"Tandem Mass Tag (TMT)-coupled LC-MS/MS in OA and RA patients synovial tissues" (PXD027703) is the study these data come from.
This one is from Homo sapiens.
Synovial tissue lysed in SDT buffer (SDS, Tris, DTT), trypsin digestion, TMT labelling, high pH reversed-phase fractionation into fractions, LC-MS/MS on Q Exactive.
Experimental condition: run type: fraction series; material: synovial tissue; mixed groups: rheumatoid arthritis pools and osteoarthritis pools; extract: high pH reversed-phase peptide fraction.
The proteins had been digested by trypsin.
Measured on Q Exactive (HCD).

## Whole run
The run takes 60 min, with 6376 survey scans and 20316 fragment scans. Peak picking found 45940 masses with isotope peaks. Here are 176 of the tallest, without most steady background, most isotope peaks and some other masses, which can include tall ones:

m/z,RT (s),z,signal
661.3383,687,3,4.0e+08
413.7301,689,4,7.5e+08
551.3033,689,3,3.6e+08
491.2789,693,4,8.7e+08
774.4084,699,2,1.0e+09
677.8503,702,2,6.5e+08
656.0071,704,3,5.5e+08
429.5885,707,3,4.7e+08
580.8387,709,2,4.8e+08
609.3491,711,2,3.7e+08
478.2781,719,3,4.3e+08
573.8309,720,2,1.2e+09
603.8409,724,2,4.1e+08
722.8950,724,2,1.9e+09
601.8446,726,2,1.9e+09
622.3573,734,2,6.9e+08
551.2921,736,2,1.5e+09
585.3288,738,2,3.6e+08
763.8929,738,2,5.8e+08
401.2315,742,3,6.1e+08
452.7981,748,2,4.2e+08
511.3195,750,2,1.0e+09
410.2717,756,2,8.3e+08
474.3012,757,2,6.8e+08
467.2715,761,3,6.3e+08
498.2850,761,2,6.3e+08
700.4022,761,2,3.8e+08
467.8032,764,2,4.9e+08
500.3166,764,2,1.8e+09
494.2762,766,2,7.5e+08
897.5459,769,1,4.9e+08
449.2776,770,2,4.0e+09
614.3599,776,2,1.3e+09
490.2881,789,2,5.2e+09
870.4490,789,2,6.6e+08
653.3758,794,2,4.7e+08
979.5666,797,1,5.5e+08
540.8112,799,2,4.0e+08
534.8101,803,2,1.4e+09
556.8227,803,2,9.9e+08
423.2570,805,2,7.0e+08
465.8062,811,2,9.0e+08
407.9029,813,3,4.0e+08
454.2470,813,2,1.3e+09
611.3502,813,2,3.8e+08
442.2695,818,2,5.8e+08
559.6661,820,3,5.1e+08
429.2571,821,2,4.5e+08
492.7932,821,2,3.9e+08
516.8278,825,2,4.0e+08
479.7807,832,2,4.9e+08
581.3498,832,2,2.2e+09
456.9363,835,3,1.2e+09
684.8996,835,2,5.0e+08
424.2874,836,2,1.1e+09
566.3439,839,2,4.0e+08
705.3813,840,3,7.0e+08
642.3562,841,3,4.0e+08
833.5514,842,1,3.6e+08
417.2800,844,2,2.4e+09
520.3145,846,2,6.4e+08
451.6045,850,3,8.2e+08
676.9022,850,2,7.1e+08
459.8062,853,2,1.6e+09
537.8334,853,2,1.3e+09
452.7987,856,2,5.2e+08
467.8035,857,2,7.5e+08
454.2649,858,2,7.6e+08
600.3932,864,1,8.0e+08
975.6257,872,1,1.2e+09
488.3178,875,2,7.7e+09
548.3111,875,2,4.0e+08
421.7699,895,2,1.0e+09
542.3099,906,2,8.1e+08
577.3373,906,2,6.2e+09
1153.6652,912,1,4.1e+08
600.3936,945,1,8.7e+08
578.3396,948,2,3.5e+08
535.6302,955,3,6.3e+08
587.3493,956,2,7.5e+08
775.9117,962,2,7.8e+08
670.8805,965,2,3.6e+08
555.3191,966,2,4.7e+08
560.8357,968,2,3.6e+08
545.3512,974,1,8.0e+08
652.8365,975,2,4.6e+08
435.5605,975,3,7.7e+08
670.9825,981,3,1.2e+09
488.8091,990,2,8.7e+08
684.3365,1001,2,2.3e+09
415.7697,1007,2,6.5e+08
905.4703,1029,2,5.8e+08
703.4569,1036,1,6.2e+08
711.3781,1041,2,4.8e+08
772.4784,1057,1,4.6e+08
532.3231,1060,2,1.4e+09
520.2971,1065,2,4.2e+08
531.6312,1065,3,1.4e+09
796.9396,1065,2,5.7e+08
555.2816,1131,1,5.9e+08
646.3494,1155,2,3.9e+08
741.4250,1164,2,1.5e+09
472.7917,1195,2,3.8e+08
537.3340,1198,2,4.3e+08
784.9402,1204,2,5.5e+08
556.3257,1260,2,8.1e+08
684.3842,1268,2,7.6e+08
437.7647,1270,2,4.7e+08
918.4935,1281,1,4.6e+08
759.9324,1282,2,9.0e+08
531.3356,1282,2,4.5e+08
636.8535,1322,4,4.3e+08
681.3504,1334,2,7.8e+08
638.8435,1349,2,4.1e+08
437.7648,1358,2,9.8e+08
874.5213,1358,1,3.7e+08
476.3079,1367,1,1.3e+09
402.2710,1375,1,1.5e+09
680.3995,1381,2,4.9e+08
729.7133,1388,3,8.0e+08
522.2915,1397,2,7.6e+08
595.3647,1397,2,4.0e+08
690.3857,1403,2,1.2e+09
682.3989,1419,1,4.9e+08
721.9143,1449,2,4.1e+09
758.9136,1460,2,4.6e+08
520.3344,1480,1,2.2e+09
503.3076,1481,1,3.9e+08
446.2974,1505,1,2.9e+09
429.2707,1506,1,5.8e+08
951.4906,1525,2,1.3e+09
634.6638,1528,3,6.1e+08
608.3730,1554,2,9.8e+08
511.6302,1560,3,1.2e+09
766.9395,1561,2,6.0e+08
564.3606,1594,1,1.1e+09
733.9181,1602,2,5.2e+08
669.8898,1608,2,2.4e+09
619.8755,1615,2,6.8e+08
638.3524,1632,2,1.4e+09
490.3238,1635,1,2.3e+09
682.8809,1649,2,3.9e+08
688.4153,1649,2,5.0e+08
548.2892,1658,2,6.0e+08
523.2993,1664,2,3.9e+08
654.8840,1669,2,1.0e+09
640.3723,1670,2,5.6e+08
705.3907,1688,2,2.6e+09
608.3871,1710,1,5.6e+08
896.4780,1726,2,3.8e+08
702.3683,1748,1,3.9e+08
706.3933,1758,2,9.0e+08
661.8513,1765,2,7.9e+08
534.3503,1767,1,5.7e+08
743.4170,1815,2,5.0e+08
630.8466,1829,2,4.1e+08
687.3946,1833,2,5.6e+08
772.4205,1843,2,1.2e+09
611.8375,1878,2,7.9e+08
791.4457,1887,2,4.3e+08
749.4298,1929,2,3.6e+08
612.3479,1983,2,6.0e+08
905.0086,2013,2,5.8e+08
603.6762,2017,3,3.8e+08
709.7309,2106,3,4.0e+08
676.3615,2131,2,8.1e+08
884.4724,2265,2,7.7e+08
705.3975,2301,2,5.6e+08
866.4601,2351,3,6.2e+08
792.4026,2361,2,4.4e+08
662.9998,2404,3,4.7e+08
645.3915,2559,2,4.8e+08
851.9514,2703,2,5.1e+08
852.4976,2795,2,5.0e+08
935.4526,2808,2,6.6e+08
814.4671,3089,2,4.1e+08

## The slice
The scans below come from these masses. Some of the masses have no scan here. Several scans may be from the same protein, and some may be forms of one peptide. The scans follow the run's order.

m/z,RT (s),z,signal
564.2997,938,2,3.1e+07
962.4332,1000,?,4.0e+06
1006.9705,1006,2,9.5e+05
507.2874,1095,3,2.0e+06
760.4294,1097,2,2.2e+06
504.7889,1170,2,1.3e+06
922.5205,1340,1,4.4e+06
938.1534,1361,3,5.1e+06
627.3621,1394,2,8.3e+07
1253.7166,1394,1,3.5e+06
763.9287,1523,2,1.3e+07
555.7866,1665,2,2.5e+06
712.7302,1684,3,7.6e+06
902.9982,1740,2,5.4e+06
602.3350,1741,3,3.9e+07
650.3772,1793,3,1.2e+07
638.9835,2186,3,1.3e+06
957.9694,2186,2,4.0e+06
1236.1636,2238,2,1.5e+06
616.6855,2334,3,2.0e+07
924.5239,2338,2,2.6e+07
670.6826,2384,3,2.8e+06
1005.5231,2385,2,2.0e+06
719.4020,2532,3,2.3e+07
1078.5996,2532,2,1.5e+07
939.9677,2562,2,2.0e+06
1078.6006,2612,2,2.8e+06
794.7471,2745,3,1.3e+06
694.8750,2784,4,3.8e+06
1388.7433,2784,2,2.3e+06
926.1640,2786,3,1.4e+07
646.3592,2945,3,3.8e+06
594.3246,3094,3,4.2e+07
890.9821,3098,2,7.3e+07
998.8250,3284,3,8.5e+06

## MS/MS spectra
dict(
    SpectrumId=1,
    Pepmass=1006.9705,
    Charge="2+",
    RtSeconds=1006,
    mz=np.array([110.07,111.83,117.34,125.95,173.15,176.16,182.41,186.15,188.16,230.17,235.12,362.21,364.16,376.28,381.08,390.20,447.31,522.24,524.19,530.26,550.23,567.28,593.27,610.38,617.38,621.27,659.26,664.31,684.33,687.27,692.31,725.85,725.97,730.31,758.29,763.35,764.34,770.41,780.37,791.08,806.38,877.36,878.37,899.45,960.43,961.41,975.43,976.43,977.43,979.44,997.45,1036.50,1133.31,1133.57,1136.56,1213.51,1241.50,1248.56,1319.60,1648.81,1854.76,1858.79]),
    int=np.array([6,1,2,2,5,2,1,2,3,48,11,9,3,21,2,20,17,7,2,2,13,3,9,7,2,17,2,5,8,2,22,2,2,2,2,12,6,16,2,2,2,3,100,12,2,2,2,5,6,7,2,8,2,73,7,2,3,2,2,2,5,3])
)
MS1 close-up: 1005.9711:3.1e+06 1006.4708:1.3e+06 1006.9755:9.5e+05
Candidate: none found
Several fragments fit a peptide of similar m/z: (tmt)-C(cam)C(cam)AAADPHEC(cam)YAK(tmt), 2+, precursor 1005.97. Ions: y_1 376.28, y_2 447.31, b_2 550.23, y_3 610.38, b_3 621.27, b_4 692.31, b_5 763.35, y_4 770.41, b_6 878.37, y_5 899.45, y_7 1133.57

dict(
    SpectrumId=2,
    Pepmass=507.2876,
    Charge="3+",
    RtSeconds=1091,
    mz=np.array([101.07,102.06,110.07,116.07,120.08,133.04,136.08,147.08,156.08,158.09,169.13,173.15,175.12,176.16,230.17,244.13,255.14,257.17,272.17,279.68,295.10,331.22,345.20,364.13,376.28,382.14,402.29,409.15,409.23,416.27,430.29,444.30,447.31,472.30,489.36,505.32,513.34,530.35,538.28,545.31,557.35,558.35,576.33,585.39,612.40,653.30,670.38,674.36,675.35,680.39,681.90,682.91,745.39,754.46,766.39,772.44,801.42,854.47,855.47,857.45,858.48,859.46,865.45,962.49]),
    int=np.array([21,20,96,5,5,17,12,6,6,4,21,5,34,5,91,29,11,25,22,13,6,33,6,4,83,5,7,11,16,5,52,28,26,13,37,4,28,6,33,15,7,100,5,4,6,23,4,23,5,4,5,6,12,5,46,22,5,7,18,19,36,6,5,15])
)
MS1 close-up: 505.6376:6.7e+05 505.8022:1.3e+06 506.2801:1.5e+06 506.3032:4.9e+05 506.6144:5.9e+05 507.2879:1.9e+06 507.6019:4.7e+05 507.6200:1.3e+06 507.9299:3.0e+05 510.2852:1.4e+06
Candidate: (tmt)-TVQPVLDEHPR 99%
From: Dedicator of cytokinesis protein 2 (DOCK2, Q92608)
Peak labels: [(101.07, "immonium Q"), (102.06, "immonium E"), (110.07, "immonium H"), (158.09, "y_1-NH3"), (175.12, "y_1"), (230.17, "cleaved tag"), (255.14, "y_2-NH3"), (272.17, "y_2"), (331.22, "b_1"), (364.13, "internal-DEH-H2O"), (382.14, "internal-DEH"), (402.29, "a_2"), (409.23, "y_3"), (430.29, "b_2"), (530.35, "a_3"), (538.28, "y_4"), (558.35, "b_3"), (653.30, "y_5"), (754.46, "b_5"), (766.39, "y_6")]

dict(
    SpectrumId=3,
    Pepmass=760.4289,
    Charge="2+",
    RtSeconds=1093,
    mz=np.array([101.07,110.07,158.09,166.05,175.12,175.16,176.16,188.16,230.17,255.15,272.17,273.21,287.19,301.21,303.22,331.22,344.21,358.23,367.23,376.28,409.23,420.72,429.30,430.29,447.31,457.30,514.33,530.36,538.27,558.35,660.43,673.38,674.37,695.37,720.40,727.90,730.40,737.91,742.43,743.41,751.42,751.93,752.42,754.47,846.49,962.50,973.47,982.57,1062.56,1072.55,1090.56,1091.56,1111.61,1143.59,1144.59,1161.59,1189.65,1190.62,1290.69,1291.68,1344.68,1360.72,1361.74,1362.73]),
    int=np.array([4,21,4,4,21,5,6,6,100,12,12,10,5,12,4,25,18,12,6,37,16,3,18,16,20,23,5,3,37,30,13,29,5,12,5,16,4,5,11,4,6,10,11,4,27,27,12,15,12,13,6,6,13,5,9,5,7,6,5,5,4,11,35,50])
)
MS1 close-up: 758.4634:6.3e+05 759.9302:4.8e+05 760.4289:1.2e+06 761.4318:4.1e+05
The same neutral mass as scan 2, in a different charge state and at about the same time. Shared peaks include that scan's b_1, b_2, b_3, b_5, y_1, y_2, y_3 and y_4.
Candidate: (tmt)-TVQPVLDEHPR 99%
From: Dedicator of cytokinesis protein 2 (DOCK2, Q92608)
Peak labels: [(101.07, "immonium Q"), (110.07, "immonium H"), (158.09, "y_1-NH3"), (175.12, "y_1"), (230.17, "cleaved tag"), (255.15, "y_2-NH3"), (272.17, "y_2"), (303.22, "a_1"), (331.22, "b_1"), (409.23, "y_3"), (430.29, "b_2"), (530.36, "a_3"), (538.27, "y_4"), (558.35, "b_3"), (673.38, "b_10(2+)"), (751.42, "parent-H2O(2+)"), (751.93, "parent-NH3(2+)"), (754.47, "b_5"), (962.50, "y_8"), (982.57, "b_7"), (1072.55, "y_9-H2O"), (1090.56, "y_9"), (1091.56, "y_9 iso1"), (1111.61, "b_8"), (1189.65, "y_10")]

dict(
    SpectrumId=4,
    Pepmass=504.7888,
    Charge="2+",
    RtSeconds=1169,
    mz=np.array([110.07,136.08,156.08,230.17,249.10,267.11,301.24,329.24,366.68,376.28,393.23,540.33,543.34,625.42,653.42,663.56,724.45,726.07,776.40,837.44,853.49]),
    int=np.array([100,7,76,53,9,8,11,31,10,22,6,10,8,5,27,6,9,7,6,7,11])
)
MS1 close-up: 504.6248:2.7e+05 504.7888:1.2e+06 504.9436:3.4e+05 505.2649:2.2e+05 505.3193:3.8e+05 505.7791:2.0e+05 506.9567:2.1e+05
Candidate: (tmt)-VPGGLAEH 99%
From: Decorin (DCN, P07585)
Peak labels: [(110.07, "immonium H"), (156.08, "y_1"), (230.17, "cleaved tag"), (267.11, "y_2-H2O"), (301.24, "a_1"), (329.24, "b_1"), (540.33, "b_4"), (625.42, "a_5"), (653.42, "b_5"), (724.45, "b_6"), (853.49, "b_7")]

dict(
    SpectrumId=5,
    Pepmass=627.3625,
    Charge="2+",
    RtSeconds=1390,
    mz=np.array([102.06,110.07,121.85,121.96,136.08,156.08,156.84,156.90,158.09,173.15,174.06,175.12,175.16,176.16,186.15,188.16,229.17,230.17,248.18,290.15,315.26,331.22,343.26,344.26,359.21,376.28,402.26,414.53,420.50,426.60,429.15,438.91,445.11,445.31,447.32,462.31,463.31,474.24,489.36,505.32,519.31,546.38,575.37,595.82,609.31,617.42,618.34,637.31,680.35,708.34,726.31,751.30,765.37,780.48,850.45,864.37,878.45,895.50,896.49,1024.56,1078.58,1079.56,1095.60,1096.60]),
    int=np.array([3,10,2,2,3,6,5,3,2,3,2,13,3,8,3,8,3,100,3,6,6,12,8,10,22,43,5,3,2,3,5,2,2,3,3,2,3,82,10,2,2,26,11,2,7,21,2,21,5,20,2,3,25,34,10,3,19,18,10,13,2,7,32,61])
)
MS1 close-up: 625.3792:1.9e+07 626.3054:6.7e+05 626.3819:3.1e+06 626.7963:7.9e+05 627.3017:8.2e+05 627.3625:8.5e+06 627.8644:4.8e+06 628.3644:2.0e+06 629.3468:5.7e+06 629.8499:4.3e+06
Candidate: (tmt)-EDYAGLK(tmt) 99%
From: Glutathione S-transferase omega-1 (GSTO1, P78417)
Peak labels: [(102.06, "immonium E"), (136.08, "immonium Y"), (230.17, "cleaved tag"), (331.22, "a_1"), (359.21, "b_1"), (376.28, "y_1"), (474.24, "b_2"), (489.36, "y_2"), (546.38, "y_3"), (609.31, "a_3"), (617.42, "y_4"), (637.31, "b_3"), (680.35, "a_4"), (708.34, "b_4"), (765.37, "b_5"), (780.48, "y_5"), (850.45, "a_6"), (878.45, "b_6"), (895.50, "y_6")]

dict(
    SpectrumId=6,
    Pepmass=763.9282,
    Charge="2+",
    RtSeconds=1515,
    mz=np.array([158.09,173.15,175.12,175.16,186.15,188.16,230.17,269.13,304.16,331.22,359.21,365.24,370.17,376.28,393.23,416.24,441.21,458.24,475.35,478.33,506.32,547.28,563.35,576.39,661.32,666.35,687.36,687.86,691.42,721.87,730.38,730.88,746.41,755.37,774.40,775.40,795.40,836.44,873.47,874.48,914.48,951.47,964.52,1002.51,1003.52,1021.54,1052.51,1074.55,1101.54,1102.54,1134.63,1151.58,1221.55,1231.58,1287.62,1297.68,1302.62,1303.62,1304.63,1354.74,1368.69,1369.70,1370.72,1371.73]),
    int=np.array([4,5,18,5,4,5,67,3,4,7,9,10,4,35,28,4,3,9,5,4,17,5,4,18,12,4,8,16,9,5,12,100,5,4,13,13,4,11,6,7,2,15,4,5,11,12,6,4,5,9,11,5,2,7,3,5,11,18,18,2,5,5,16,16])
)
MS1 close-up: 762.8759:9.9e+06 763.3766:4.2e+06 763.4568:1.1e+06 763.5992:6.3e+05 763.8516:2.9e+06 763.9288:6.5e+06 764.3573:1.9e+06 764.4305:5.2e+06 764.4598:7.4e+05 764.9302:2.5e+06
Candidate: (tmt)-YLGGTDDTVK(tmt) 99%
From: Liver carboxylesterase 1 (CES1, P23141)
Peak labels: [(230.17, "cleaved tag"), (365.24, "a_1"), (376.28, "y_1"), (393.23, "b_1"), (475.35, "y_2"), (478.33, "a_2"), (506.32, "b_2"), (563.35, "b_3"), (576.39, "y_3"), (691.42, "y_4"), (836.44, "b_6"), (951.47, "b_7"), (964.52, "y_7"), (1003.52, "y_8-H2O"), (1021.54, "y_8"), (1052.51, "b_8"), (1134.63, "y_9"), (1151.58, "b_9")]
Likely also present: (tmt)-EGMNIVEAM(ox)ER, 2+, precursor 762.38. Ions: y_1 175.12, y_2 304.16, b_2 416.24, b_3 547.28, b_4 661.32, b_5 774.40, b_6 873.47, b_7 1002.51

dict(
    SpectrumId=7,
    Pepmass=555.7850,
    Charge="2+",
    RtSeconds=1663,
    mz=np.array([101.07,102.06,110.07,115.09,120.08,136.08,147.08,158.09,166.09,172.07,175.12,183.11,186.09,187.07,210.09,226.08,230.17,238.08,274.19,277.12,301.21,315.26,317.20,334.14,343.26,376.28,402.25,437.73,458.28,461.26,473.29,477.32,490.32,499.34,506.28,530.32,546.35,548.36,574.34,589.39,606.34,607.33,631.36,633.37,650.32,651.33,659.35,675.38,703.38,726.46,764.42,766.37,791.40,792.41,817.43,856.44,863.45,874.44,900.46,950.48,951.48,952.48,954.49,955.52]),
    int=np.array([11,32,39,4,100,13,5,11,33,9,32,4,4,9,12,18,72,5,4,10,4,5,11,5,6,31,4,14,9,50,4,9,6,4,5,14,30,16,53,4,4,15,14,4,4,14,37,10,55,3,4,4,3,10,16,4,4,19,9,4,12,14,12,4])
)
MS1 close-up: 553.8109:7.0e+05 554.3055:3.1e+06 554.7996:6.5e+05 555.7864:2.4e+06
Candidate: (tmt)-SSGIENGAF 99%
From: Decorin (DCN, P07585)
Peak labels: [(102.06, "immonium E"), (120.08, "immonium F"), (166.09, "y_1"), (230.17, "cleaved tag"), (317.20, "b_1"), (461.26, "b_3"), (546.35, "a_4"), (574.34, "b_4"), (650.32, "y_6"), (675.38, "a_5"), (703.38, "b_5"), (817.43, "b_6"), (856.44, "b_7-H2O"), (874.44, "b_7")]

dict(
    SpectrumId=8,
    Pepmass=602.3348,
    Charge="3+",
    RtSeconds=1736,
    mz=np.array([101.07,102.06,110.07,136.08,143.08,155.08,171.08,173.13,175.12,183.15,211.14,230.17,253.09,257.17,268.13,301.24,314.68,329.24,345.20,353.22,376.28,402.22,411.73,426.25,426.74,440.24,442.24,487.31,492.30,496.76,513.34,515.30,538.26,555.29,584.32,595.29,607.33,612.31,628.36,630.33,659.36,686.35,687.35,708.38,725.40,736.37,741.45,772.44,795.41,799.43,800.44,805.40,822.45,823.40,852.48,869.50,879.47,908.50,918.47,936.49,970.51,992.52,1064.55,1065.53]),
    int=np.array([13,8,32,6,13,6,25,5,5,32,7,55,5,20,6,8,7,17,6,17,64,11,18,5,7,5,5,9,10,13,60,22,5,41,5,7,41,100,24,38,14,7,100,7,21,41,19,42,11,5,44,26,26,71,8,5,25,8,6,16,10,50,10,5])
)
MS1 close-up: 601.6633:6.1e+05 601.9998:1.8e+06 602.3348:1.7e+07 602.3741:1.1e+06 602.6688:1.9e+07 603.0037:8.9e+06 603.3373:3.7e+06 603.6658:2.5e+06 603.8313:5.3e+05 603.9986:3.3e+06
Candidate: (tmt)-VYDESIQLDHK(tmt) 99%
From: Prolow-density lipoprotein receptor-related protein 1 (LRP1, Q07954)
Peak labels: [(101.07, "immonium Q"), (102.06, "immonium E"), (110.07, "immonium H"), (136.08, "immonium Y"), (230.17, "cleaved tag"), (257.17, "y_2(2+)"), (301.24, "a_1"), (314.68, "y_3(2+)"), (329.24, "b_1"), (376.28, "y_1"), (426.25, "y_5-H2O(2+)"), (426.74, "y_5-NH3(2+)"), (492.30, "b_2"), (513.34, "y_2"), (607.33, "b_3"), (628.36, "y_3"), (708.38, "a_4"), (736.37, "b_4"), (741.45, "y_4"), (795.41, "a_5"), (805.40, "b_5-H2O"), (823.40, "b_5"), (852.48, "y_5-NH3"), (908.50, "a_6"), (918.47, "b_6-H2O"), (936.49, "b_6"), (1064.55, "b_7")]

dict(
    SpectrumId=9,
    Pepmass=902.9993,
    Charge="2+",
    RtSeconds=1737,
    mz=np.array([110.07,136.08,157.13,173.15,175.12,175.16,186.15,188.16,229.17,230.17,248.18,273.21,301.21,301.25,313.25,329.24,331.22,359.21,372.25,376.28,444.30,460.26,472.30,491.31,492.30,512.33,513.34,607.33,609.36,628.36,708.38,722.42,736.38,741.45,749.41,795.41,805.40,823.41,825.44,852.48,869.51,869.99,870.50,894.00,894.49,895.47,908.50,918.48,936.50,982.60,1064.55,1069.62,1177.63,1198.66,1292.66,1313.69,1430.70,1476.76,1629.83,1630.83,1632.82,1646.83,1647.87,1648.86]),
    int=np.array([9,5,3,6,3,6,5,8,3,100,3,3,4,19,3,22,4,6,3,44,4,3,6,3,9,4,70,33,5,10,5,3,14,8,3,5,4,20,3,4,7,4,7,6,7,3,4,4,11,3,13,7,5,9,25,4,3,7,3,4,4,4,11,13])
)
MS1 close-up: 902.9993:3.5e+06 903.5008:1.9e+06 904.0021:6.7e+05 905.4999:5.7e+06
The same neutral mass as scan 8, in a different charge state and at about the same time. Recurring here: scan 8's b_4, b_5, b_6, b_7, y_1, y_2, y_3 and y_4.
Candidate: (tmt)-VYDESIQLDHK(tmt) 99%
From: Prolow-density lipoprotein receptor-related protein 1 (LRP1, Q07954)
Peak labels: [(110.07, "immonium H"), (136.08, "immonium Y"), (230.17, "cleaved tag"), (301.25, "a_1"), (329.24, "b_1"), (376.28, "y_1"), (492.30, "b_2"), (513.34, "y_2"), (607.33, "b_3"), (628.36, "y_3"), (736.38, "b_4"), (741.45, "y_4"), (795.41, "a_5"), (805.40, "b_5-H2O"), (823.41, "b_5"), (852.48, "y_5-NH3"), (869.51, "y_5"), (894.00, "parent-H2O(2+)"), (894.49, "parent-NH3(2+)"), (908.50, "a_6"), (918.48, "b_6-H2O"), (936.50, "b_6"), (982.60, "y_6"), (1064.55, "b_7"), (1069.62, "y_7"), (1177.63, "b_8"), (1198.66, "y_8"), (1292.66, "b_9"), (1313.69, "y_9"), (1476.76, "y_10")]

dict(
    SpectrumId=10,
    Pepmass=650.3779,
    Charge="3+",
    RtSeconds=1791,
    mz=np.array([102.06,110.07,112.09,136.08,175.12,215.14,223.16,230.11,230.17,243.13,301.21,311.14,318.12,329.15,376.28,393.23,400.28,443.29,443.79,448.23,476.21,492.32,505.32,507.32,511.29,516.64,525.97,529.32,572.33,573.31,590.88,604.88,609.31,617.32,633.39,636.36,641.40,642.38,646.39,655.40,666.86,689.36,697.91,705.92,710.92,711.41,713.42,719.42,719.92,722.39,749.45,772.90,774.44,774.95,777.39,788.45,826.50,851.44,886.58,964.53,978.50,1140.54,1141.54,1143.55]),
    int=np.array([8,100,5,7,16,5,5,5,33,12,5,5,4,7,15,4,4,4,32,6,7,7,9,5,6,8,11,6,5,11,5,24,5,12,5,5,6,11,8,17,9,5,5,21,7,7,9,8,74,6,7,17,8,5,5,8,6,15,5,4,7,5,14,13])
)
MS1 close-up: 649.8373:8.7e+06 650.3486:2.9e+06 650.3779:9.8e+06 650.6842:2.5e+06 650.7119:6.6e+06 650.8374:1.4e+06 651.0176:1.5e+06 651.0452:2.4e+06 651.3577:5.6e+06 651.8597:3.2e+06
Candidate: (tmt)-AVEK(tmt)PPQTEHIEL 99%
From: Liver carboxylesterase 1 (CES1, P23141)
Peak labels: [(102.06, "immonium E"), (110.07, "immonium H"), (230.11, "internal-QT"), (230.17, "cleaved tag"), (243.13, "y_2-H2O"), (301.21, "b_1"), (400.28, "b_2"), (443.79, "b_4(2+)"), (492.32, "b_5(2+)"), (511.29, "y_4"), (529.32, "b_3"), (604.88, "b_7(2+)"), (646.39, "b_8-H2O(2+)"), (655.40, "b_8(2+)"), (711.41, "b_9-NH3(2+)"), (719.92, "b_9(2+)"), (788.45, "b_10(2+)"), (851.44, "y_7-H2O"), (886.58, "b_4")]

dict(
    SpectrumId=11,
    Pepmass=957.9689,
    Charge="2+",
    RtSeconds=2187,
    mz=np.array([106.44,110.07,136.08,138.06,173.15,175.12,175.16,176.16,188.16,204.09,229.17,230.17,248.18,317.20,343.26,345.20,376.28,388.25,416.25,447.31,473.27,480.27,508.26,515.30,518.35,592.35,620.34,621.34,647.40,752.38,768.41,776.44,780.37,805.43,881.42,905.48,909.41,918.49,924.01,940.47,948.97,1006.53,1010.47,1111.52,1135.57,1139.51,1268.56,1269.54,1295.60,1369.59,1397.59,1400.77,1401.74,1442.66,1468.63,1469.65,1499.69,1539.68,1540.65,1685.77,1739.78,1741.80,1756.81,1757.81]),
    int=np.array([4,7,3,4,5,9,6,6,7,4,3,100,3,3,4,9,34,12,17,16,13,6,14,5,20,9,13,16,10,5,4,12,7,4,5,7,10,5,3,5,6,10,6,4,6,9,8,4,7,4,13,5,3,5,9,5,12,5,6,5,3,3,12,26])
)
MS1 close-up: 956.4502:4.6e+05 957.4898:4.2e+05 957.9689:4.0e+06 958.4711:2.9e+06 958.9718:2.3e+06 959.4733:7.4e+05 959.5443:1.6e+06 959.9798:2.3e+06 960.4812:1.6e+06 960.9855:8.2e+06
Candidate: (tmt)-WGFC(cam)ETEEEAAK(tmt) 99%
From: Protein sel-1 homolog 1 (SEL1L, Q9UBV2)
Peak labels: [(230.17, "cleaved tag"), (376.28, "y_1"), (388.25, "a_1"), (416.25, "b_1"), (447.31, "y_2"), (473.27, "b_2"), (518.35, "y_3"), (592.35, "a_3"), (620.34, "b_3"), (647.40, "y_4"), (752.38, "a_4"), (776.44, "y_5"), (780.37, "b_4"), (881.42, "a_5"), (905.48, "y_6"), (909.41, "b_5"), (948.97, "parent-H2O(2+)"), (1006.53, "y_7"), (1010.47, "b_6"), (1135.57, "y_8"), (1139.51, "b_7"), (1268.56, "b_8"), (1295.60, "y_9"), (1369.59, "a_9"), (1397.59, "b_9"), (1468.63, "b_10"), (1499.69, "y_11"), (1539.68, "b_11")]

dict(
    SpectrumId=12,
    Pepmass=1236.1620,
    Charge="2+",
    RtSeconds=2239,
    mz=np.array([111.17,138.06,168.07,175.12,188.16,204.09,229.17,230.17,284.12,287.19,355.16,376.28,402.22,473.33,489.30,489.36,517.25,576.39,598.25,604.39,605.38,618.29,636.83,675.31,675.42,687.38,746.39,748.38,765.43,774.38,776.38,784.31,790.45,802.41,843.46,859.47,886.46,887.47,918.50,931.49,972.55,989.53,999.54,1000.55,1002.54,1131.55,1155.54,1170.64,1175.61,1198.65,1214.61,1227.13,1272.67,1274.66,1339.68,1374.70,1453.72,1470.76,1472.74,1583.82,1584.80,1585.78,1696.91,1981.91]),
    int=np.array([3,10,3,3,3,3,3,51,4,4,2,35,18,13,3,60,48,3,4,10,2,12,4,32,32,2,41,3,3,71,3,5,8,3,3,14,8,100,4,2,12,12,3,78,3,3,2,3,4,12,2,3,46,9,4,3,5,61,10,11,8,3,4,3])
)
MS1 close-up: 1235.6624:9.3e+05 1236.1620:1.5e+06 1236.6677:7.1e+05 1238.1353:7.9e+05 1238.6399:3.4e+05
Candidate: (tmt)-GDDTGVLLPTPGEAQDADLK(tmt) selected as M+1 99%
From: IgG receptor FcRn large subunit p51 (FCGRT, P55899)
Peak labels: [(230.17, "cleaved tag"), (284.12, "internal-PGE"), (287.19, "b_1"), (355.16, "internal-PGEA"), (376.28, "y_1"), (402.22, "b_2"), (489.36, "y_2"), (517.25, "b_3"), (598.25, "internal-PGEAQD"), (604.39, "y_3"), (618.29, "b_4"), (636.83, "y_10(2+)"), (675.31, "b_5"), (675.42, "y_4"), (746.39, "a_6"), (774.38, "b_6"), (790.45, "y_5"), (859.47, "a_7"), (887.47, "b_7"), (918.50, "y_6"), (989.53, "y_7"), (1000.55, "b_8"), (1175.61, "y_9"), (1198.65, "b_10"), (1227.13, "parent-NH3(2+)"), (1272.67, "y_10"), (1453.72, "y_12-NH3"), (1470.76, "y_12"), (1583.82, "y_13"), (1696.91, "y_14")]

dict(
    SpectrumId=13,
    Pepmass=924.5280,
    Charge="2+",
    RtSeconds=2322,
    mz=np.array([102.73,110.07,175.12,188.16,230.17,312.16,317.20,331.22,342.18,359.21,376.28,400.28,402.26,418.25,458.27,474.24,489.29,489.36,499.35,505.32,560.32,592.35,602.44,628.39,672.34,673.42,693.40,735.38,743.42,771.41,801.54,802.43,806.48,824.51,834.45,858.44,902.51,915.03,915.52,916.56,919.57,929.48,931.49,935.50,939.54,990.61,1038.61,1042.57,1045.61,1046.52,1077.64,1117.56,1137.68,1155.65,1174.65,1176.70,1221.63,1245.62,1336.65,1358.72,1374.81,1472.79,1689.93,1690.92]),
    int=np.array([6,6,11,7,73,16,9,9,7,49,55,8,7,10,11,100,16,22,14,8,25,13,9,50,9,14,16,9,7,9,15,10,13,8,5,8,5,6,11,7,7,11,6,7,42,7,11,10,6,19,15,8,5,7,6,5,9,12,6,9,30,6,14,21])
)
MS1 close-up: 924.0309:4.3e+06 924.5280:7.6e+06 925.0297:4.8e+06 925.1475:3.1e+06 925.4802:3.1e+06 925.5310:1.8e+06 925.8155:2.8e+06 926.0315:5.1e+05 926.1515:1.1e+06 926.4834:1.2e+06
Candidate: (tmt)-EDPTVSALLTSEK(tmt) 99%
From: Glutathione S-transferase omega-1 (GSTO1, P78417)
Peak labels: [(230.17, "cleaved tag"), (331.22, "a_1"), (376.28, "y_1"), (474.24, "b_2"), (505.32, "y_2"), (592.35, "y_3"), (672.34, "b_4"), (693.40, "y_4"), (743.42, "a_5"), (771.41, "b_5"), (806.48, "y_5"), (858.44, "b_6"), (915.52, "parent-H2O(2+)"), (919.57, "y_6"), (929.48, "b_7"), (990.61, "y_7"), (1042.57, "b_8"), (1077.64, "y_8"), (1155.65, "b_9"), (1176.70, "y_9"), (1374.81, "y_11")]

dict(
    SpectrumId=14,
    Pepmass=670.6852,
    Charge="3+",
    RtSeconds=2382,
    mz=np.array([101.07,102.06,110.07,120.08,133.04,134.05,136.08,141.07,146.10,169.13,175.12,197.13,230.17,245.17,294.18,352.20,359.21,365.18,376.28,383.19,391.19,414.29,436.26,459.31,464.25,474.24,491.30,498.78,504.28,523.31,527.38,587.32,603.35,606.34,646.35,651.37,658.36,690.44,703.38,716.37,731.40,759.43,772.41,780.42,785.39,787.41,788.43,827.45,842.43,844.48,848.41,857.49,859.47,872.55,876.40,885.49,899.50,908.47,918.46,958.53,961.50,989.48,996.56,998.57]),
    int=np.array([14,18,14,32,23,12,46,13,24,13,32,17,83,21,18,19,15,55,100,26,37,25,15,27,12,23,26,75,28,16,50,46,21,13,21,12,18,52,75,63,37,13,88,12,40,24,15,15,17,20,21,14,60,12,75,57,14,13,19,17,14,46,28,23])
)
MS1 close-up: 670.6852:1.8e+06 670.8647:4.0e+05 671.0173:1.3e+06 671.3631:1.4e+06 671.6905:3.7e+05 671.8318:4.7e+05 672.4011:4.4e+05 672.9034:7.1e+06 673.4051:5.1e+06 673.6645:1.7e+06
Candidate: (tmt)-EDLEC(cam)LIQEQM(ox)K(tmt) 99%
From: Gamma-adducin (ADD3, Q9UEY8)
Peak labels: [(101.07, "immonium Q"), (102.06, "immonium E"), (133.04, "immonium C(cam)"), (230.17, "cleaved tag"), (359.21, "b_1"), (376.28, "y_1"), (459.31, "y_2-CH4SO"), (474.24, "b_2"), (523.31, "y_2"), (651.37, "y_3"), (716.37, "b_4"), (780.42, "y_4"), (844.48, "y_5-CH4SO"), (848.41, "a_5"), (876.40, "b_5"), (908.47, "y_5"), (989.48, "b_6")]

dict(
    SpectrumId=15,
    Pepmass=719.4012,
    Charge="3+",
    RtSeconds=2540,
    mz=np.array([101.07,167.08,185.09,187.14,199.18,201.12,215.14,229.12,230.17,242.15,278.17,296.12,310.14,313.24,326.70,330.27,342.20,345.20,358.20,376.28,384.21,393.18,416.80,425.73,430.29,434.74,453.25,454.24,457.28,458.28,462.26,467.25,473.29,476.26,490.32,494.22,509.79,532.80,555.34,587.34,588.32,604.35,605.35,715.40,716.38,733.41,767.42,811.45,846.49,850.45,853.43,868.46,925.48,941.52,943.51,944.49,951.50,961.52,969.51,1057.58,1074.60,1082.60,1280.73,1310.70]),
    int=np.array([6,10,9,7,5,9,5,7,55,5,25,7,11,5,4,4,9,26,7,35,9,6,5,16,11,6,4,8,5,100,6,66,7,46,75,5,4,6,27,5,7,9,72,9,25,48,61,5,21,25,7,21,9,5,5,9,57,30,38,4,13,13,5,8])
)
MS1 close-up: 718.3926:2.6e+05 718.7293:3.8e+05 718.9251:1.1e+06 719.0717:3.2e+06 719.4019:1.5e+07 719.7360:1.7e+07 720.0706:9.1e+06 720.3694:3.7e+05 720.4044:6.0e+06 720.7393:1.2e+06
Candidate: (tmt)-DLPPDTTLLDLQN(deam)NK(tmt) 99%
From: Decorin (DCN, P07585)
Peak labels: [(101.07, "immonium Q"), (187.14, "internal-TL-CO"), (201.12, "internal-LD-CO"), (215.14, "internal-TL"), (229.12, "internal-LD"), (230.17, "cleaved tag"), (242.15, "internal-LQ"), (310.14, "internal-PPD"), (342.20, "internal-LLD"), (345.20, "b_1"), (376.28, "y_1"), (430.29, "a_2"), (458.28, "b_2"), (473.29, "y_2-NH3"), (490.32, "y_2"), (555.34, "b_3"), (587.34, "y_3-H2O"), (588.32, "y_3-NH3"), (605.35, "y_3"), (715.40, "y_4-H2O"), (716.38, "y_4-NH3"), (733.41, "y_4"), (767.42, "b_5"), (846.49, "y_5"), (850.45, "b_6-H2O"), (868.46, "b_6"), (941.52, "a_7"), (943.51, "y_6-H2O"), (944.49, "y_6-NH3"), (951.50, "b_7-H2O"), (961.52, "y_6"), (969.51, "b_7"), (1057.58, "y_7-NH3"), (1074.60, "y_7"), (1082.60, "b_8"), (1310.70, "b_10")]

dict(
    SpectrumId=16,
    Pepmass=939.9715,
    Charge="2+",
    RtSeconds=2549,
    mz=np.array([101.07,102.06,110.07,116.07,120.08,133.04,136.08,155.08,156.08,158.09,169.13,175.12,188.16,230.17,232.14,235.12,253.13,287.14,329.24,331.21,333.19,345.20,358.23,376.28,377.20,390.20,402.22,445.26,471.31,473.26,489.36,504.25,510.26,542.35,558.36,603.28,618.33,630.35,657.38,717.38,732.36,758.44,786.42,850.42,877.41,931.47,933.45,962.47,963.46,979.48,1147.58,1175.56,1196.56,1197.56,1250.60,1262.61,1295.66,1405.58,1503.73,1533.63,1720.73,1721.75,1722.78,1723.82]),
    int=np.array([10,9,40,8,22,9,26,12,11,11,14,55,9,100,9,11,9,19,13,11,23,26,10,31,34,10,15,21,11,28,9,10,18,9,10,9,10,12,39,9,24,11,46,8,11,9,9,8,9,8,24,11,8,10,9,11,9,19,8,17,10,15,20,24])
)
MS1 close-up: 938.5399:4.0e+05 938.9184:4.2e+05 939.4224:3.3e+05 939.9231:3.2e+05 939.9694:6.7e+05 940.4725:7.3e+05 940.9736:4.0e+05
Candidate: (tmt)-C(cam)NLDGSGLEVIDAMR 99%
From: Prolow-density lipoprotein receptor-related protein 1 (LRP1, Q07954)
Peak labels: [(102.06, "immonium E"), (133.04, "immonium C(cam)"), (158.09, "y_1-NH3"), (175.12, "y_1"), (230.17, "cleaved tag"), (377.20, "y_3"), (390.20, "b_1"), (504.25, "b_2"), (732.36, "b_4"), (931.47, "parent-NH3(2+)"), (933.45, "b_7"), (1147.58, "y_11"), (1175.56, "b_9"), (1262.61, "y_12")]

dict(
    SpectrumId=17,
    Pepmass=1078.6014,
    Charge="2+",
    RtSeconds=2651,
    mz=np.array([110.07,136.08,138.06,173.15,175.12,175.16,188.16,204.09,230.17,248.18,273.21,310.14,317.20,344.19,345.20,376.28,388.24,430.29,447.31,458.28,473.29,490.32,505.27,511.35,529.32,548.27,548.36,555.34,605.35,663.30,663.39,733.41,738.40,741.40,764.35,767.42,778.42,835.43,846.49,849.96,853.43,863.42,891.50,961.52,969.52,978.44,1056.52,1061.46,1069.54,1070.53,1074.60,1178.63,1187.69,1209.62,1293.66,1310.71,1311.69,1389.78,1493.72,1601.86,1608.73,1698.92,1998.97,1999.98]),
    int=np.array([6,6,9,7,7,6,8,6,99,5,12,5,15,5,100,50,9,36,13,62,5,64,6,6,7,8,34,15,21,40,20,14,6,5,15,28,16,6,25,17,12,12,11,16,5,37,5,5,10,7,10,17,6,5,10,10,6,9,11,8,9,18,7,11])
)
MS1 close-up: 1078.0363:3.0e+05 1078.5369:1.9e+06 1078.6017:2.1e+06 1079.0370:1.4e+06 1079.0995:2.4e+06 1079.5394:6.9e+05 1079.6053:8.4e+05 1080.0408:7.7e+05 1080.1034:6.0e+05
Same neutral mass as scan 15, in a different charge state, but 2 min later. The peaks in common include that scan's b_10, y_1, y_2, y_3, y_4, y_5, y_6 and y_7.
Candidate: (tmt)-DLPPDTTLLDLQN(deam)NK(tmt) 99%
From: Decorin (DCN, P07585)
Peak labels: [(230.17, "cleaved tag"), (310.14, "internal-PPD"), (317.20, "a_1"), (345.20, "b_1"), (376.28, "y_1"), (430.29, "a_2"), (458.28, "b_2"), (473.29, "y_2-NH3"), (490.32, "y_2"), (555.34, "b_3"), (605.35, "y_3"), (733.41, "y_4"), (767.42, "b_5"), (846.49, "y_5"), (849.96, "y_13(2+)"), (961.52, "y_6"), (969.52, "b_7"), (1074.60, "y_7"), (1187.69, "y_8"), (1310.71, "b_10"), (1389.78, "y_10"), (1601.86, "y_12"), (1698.92, "y_13")]

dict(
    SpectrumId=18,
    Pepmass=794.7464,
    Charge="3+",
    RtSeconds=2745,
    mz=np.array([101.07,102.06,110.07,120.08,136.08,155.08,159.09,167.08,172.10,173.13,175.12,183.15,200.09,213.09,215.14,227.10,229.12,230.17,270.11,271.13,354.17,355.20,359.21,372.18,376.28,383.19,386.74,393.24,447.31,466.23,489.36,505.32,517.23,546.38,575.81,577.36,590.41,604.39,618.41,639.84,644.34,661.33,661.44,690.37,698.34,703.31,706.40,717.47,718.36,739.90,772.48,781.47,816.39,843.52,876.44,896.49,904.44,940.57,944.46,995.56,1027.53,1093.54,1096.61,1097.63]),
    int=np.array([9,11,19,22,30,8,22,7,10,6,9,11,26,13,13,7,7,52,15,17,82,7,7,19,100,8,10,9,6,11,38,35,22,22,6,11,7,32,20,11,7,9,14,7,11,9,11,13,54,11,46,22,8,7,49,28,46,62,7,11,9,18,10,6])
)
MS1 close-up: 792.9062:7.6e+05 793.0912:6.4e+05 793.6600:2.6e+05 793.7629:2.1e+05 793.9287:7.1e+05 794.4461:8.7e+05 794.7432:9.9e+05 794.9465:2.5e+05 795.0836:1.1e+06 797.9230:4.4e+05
Candidate: (tmt)-ETGSGGWPN(deam)GLTVDYLEK(tmt) 95%
From: Prolow-density lipoprotein receptor-related protein 1 (LRP1, Q07954)
Peak labels: [(102.06, "immonium E"), (136.08, "immonium Y"), (159.09, "immonium W"), (230.17, "cleaved tag"), (270.11, "internal-PN(deam)G"), (359.21, "b_1"), (376.28, "y_1"), (383.19, "internal-PN(deam)GL"), (505.32, "y_2"), (618.41, "y_3"), (661.33, "b_5"), (690.37, "a_6"), (718.36, "b_6"), (739.90, "y_11(2+)"), (781.47, "y_4"), (876.44, "a_7"), (896.49, "y_5"), (904.44, "b_7"), (995.56, "y_6"), (1096.61, "y_7")]

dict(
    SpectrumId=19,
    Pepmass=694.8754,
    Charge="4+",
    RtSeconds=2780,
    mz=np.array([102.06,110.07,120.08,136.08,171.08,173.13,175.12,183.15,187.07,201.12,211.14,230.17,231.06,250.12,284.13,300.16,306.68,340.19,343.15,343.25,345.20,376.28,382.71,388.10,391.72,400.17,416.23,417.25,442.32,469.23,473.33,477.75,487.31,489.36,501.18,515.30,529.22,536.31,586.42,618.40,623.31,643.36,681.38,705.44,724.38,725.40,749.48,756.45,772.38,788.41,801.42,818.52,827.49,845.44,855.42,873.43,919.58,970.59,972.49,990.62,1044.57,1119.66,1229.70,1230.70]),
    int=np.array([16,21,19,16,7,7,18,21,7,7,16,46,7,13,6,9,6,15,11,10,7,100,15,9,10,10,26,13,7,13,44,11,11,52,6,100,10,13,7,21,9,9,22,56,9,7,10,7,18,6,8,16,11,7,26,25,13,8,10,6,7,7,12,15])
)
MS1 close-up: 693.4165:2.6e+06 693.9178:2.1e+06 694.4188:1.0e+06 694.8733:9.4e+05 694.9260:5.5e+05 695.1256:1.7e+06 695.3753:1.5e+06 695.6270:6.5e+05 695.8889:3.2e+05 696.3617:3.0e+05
Candidate: (tmt)-GEVPC(cam)TVTSASPLEEATLSELK(tmt) 99%
From: ATP synthase peripheral stalk subunit OSCP, mitochondrial (ATP5PO, P48047)
Peak labels: [(102.06, "immonium E"), (173.13, "internal-TV-CO"), (183.15, "internal-PL-CO"), (201.12, "internal-TV"), (211.14, "internal-PL"), (230.17, "cleaved tag"), (340.19, "internal-PLE"), (376.28, "y_1"), (416.23, "b_2"), (469.23, "internal-PLEE"), (487.31, "a_3"), (489.36, "y_2"), (515.30, "b_3"), (618.40, "y_3"), (705.44, "y_4"), (772.38, "b_5"), (818.52, "y_5"), (845.44, "a_6"), (855.42, "b_6-H2O"), (873.43, "b_6"), (919.58, "y_6"), (972.49, "b_7")]

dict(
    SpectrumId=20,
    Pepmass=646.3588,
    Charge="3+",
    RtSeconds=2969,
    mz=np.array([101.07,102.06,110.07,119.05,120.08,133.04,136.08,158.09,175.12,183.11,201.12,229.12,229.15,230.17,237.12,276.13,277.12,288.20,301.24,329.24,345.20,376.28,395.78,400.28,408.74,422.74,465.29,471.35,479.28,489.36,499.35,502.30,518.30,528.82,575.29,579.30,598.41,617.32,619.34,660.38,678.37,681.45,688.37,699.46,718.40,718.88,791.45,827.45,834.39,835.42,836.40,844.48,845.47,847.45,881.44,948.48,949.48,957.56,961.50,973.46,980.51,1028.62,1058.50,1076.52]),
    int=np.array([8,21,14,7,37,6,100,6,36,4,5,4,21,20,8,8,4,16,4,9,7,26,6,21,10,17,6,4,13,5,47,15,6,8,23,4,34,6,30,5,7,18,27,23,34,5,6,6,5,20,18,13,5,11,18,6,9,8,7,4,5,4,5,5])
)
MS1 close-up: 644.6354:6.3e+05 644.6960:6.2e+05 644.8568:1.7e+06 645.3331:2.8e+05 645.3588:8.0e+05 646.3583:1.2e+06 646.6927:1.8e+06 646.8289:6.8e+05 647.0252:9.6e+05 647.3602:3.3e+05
Candidate: (tmt)-VAVVTYNNEVTTEIR 90%
From: Collagen alpha-3(VI) chain (COL6A3, P12111)
Peak labels: [(102.06, "immonium E"), (136.08, "immonium Y"), (158.09, "y_1-NH3"), (175.12, "y_1"), (183.11, "internal-VT-H2O"), (201.12, "internal-VT"), (229.12, "internal-EV"), (230.17, "cleaved tag"), (288.20, "y_2"), (301.24, "a_1"), (329.24, "b_1"), (400.28, "b_2"), (471.35, "a_3"), (499.35, "b_3"), (518.30, "y_4"), (598.41, "b_4"), (619.34, "y_5"), (681.45, "b_5-H2O"), (699.46, "b_5"), (847.45, "y_7"), (961.50, "y_8")]

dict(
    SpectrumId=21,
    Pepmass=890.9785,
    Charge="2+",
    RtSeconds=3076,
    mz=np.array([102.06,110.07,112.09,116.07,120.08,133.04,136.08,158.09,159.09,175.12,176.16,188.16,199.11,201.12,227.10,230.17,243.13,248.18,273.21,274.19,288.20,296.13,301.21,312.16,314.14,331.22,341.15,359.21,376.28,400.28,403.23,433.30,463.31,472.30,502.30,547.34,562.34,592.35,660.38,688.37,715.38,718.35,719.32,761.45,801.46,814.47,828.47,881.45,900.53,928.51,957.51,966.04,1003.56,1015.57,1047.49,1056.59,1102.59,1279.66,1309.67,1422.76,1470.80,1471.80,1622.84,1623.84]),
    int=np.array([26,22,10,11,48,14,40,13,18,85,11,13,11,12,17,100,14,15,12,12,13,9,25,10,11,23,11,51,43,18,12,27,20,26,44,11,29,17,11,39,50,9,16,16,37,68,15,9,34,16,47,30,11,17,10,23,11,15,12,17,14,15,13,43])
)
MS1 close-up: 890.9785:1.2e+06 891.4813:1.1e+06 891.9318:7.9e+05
Candidate: (tmt)-ELSELVYTDVLDR 99%
From: Marginal zone B- and B1-cell-specific protein (MZB1, Q8WU39)
Peak labels: [(102.06, "immonium E"), (112.09, "immonium R-NH3"), (136.08, "immonium Y"), (158.09, "y_1-NH3"), (175.12, "y_1"), (230.17, "cleaved tag"), (331.22, "a_1"), (359.21, "b_1"), (403.23, "y_3"), (472.30, "b_2"), (502.30, "y_4"), (660.38, "a_4"), (688.37, "b_4"), (801.46, "b_5"), (881.45, "y_7"), (900.53, "b_6"), (1279.66, "b_9"), (1309.67, "y_11"), (1422.76, "y_12")]

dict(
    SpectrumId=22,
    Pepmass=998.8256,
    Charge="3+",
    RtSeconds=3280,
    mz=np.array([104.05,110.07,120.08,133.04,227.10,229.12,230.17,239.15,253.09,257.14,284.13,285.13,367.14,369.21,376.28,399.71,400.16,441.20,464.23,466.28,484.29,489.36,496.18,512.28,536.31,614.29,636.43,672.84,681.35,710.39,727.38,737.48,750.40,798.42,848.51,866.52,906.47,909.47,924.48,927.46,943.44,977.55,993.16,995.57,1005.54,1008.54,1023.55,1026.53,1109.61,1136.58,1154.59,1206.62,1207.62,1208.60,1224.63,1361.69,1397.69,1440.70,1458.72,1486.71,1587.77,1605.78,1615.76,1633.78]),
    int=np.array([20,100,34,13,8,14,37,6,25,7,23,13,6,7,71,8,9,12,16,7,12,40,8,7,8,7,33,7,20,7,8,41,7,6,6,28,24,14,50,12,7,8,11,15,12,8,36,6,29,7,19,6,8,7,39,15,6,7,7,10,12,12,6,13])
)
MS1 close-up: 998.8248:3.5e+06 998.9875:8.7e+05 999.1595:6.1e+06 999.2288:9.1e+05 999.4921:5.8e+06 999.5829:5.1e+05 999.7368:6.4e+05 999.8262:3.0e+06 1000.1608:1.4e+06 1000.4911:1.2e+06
Candidate: none found

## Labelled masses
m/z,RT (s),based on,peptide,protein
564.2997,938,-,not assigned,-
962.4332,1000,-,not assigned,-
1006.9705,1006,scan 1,not assigned,-
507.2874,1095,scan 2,(tmt)-TVQPVLDEHPR,DOCK2
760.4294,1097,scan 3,(tmt)-TVQPVLDEHPR,DOCK2
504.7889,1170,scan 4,(tmt)-VPGGLAEH,DCN
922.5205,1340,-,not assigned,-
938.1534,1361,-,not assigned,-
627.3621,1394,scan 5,(tmt)-EDYAGLK(tmt),GSTO1
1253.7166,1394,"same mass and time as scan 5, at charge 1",(tmt)-EDYAGLK(tmt),GSTO1
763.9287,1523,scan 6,(tmt)-YLGGTDDTVK(tmt),CES1
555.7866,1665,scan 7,(tmt)-SSGIENGAF,DCN
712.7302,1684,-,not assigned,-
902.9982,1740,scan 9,(tmt)-VYDESIQLDHK(tmt),LRP1
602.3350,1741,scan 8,(tmt)-VYDESIQLDHK(tmt),LRP1
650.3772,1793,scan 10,(tmt)-AVEK(tmt)PPQTEHIEL,CES1
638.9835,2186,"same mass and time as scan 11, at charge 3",(tmt)-WGFC(cam)ETEEEAAK(tmt),SEL1L
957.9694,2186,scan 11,(tmt)-WGFC(cam)ETEEEAAK(tmt),SEL1L
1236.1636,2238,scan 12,(tmt)-GDDTGVLLPTPGEAQDADLK(tmt) selected as M+1,FCGRT
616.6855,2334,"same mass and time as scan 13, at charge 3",(tmt)-EDPTVSALLTSEK(tmt),GSTO1
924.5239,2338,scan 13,(tmt)-EDPTVSALLTSEK(tmt),GSTO1
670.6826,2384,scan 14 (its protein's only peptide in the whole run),(tmt)-EDLEC(cam)LIQEQM(ox)K(tmt),ADD3 (rests on one peptide)
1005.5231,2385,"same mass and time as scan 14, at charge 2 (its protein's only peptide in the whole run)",(tmt)-EDLEC(cam)LIQEQM(ox)K(tmt),ADD3 (rests on one peptide)
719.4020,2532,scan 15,(tmt)-DLPPDTTLLDLQN(deam)NK(tmt),DCN
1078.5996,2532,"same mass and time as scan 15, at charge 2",(tmt)-DLPPDTTLLDLQN(deam)NK(tmt),DCN
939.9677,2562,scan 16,(tmt)-C(cam)NLDGSGLEVIDAMR,LRP1
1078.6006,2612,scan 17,(tmt)-DLPPDTTLLDLQN(deam)NK(tmt),DCN
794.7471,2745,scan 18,(tmt)-ETGSGGWPN(deam)GLTVDYLEK(tmt),LRP1
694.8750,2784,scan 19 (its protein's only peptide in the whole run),(tmt)-GEVPC(cam)TVTSASPLEEATLSELK(tmt),ATP5PO (rests on one peptide)
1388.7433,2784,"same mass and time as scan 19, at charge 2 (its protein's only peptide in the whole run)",(tmt)-GEVPC(cam)TVTSASPLEEATLSELK(tmt),ATP5PO (rests on one peptide)
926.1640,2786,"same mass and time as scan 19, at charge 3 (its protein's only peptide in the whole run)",(tmt)-GEVPC(cam)TVTSASPLEEATLSELK(tmt),ATP5PO (rests on one peptide)
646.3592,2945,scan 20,(tmt)-VAVVTYNNEVTTEIR,COL6A3
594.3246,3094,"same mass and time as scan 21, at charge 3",(tmt)-ELSELVYTDVLDR,MZB1
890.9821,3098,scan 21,(tmt)-ELSELVYTDVLDR,MZB1
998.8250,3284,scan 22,not assigned,-

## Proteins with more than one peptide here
- Scans 4, 7, 15 and 17: 3 peptides of Decorin (DCN, P07585). These scans cover residues 78-92, 188-196 and 284-291 of its 359 residues.
- Scans 5 and 13: 2 peptides of Glutathione S-transferase omega-1 (GSTO1, P78417). These scans cover residues 137-143 and 208-220 of its 241 residues.
- Scans 6 and 10: 2 peptides of Liver carboxylesterase 1 (CES1, P23141). These scans cover residues 403-412 and 555-567 of its 567 residues.
- Scans 8, 9, 16 and 18: 3 peptides of Prolow-density lipoprotein receptor-related protein 1 (LRP1, Q07954). These scans cover residues 1429-1446, 1769-1783 and 1835-1845 of its 4544 residues.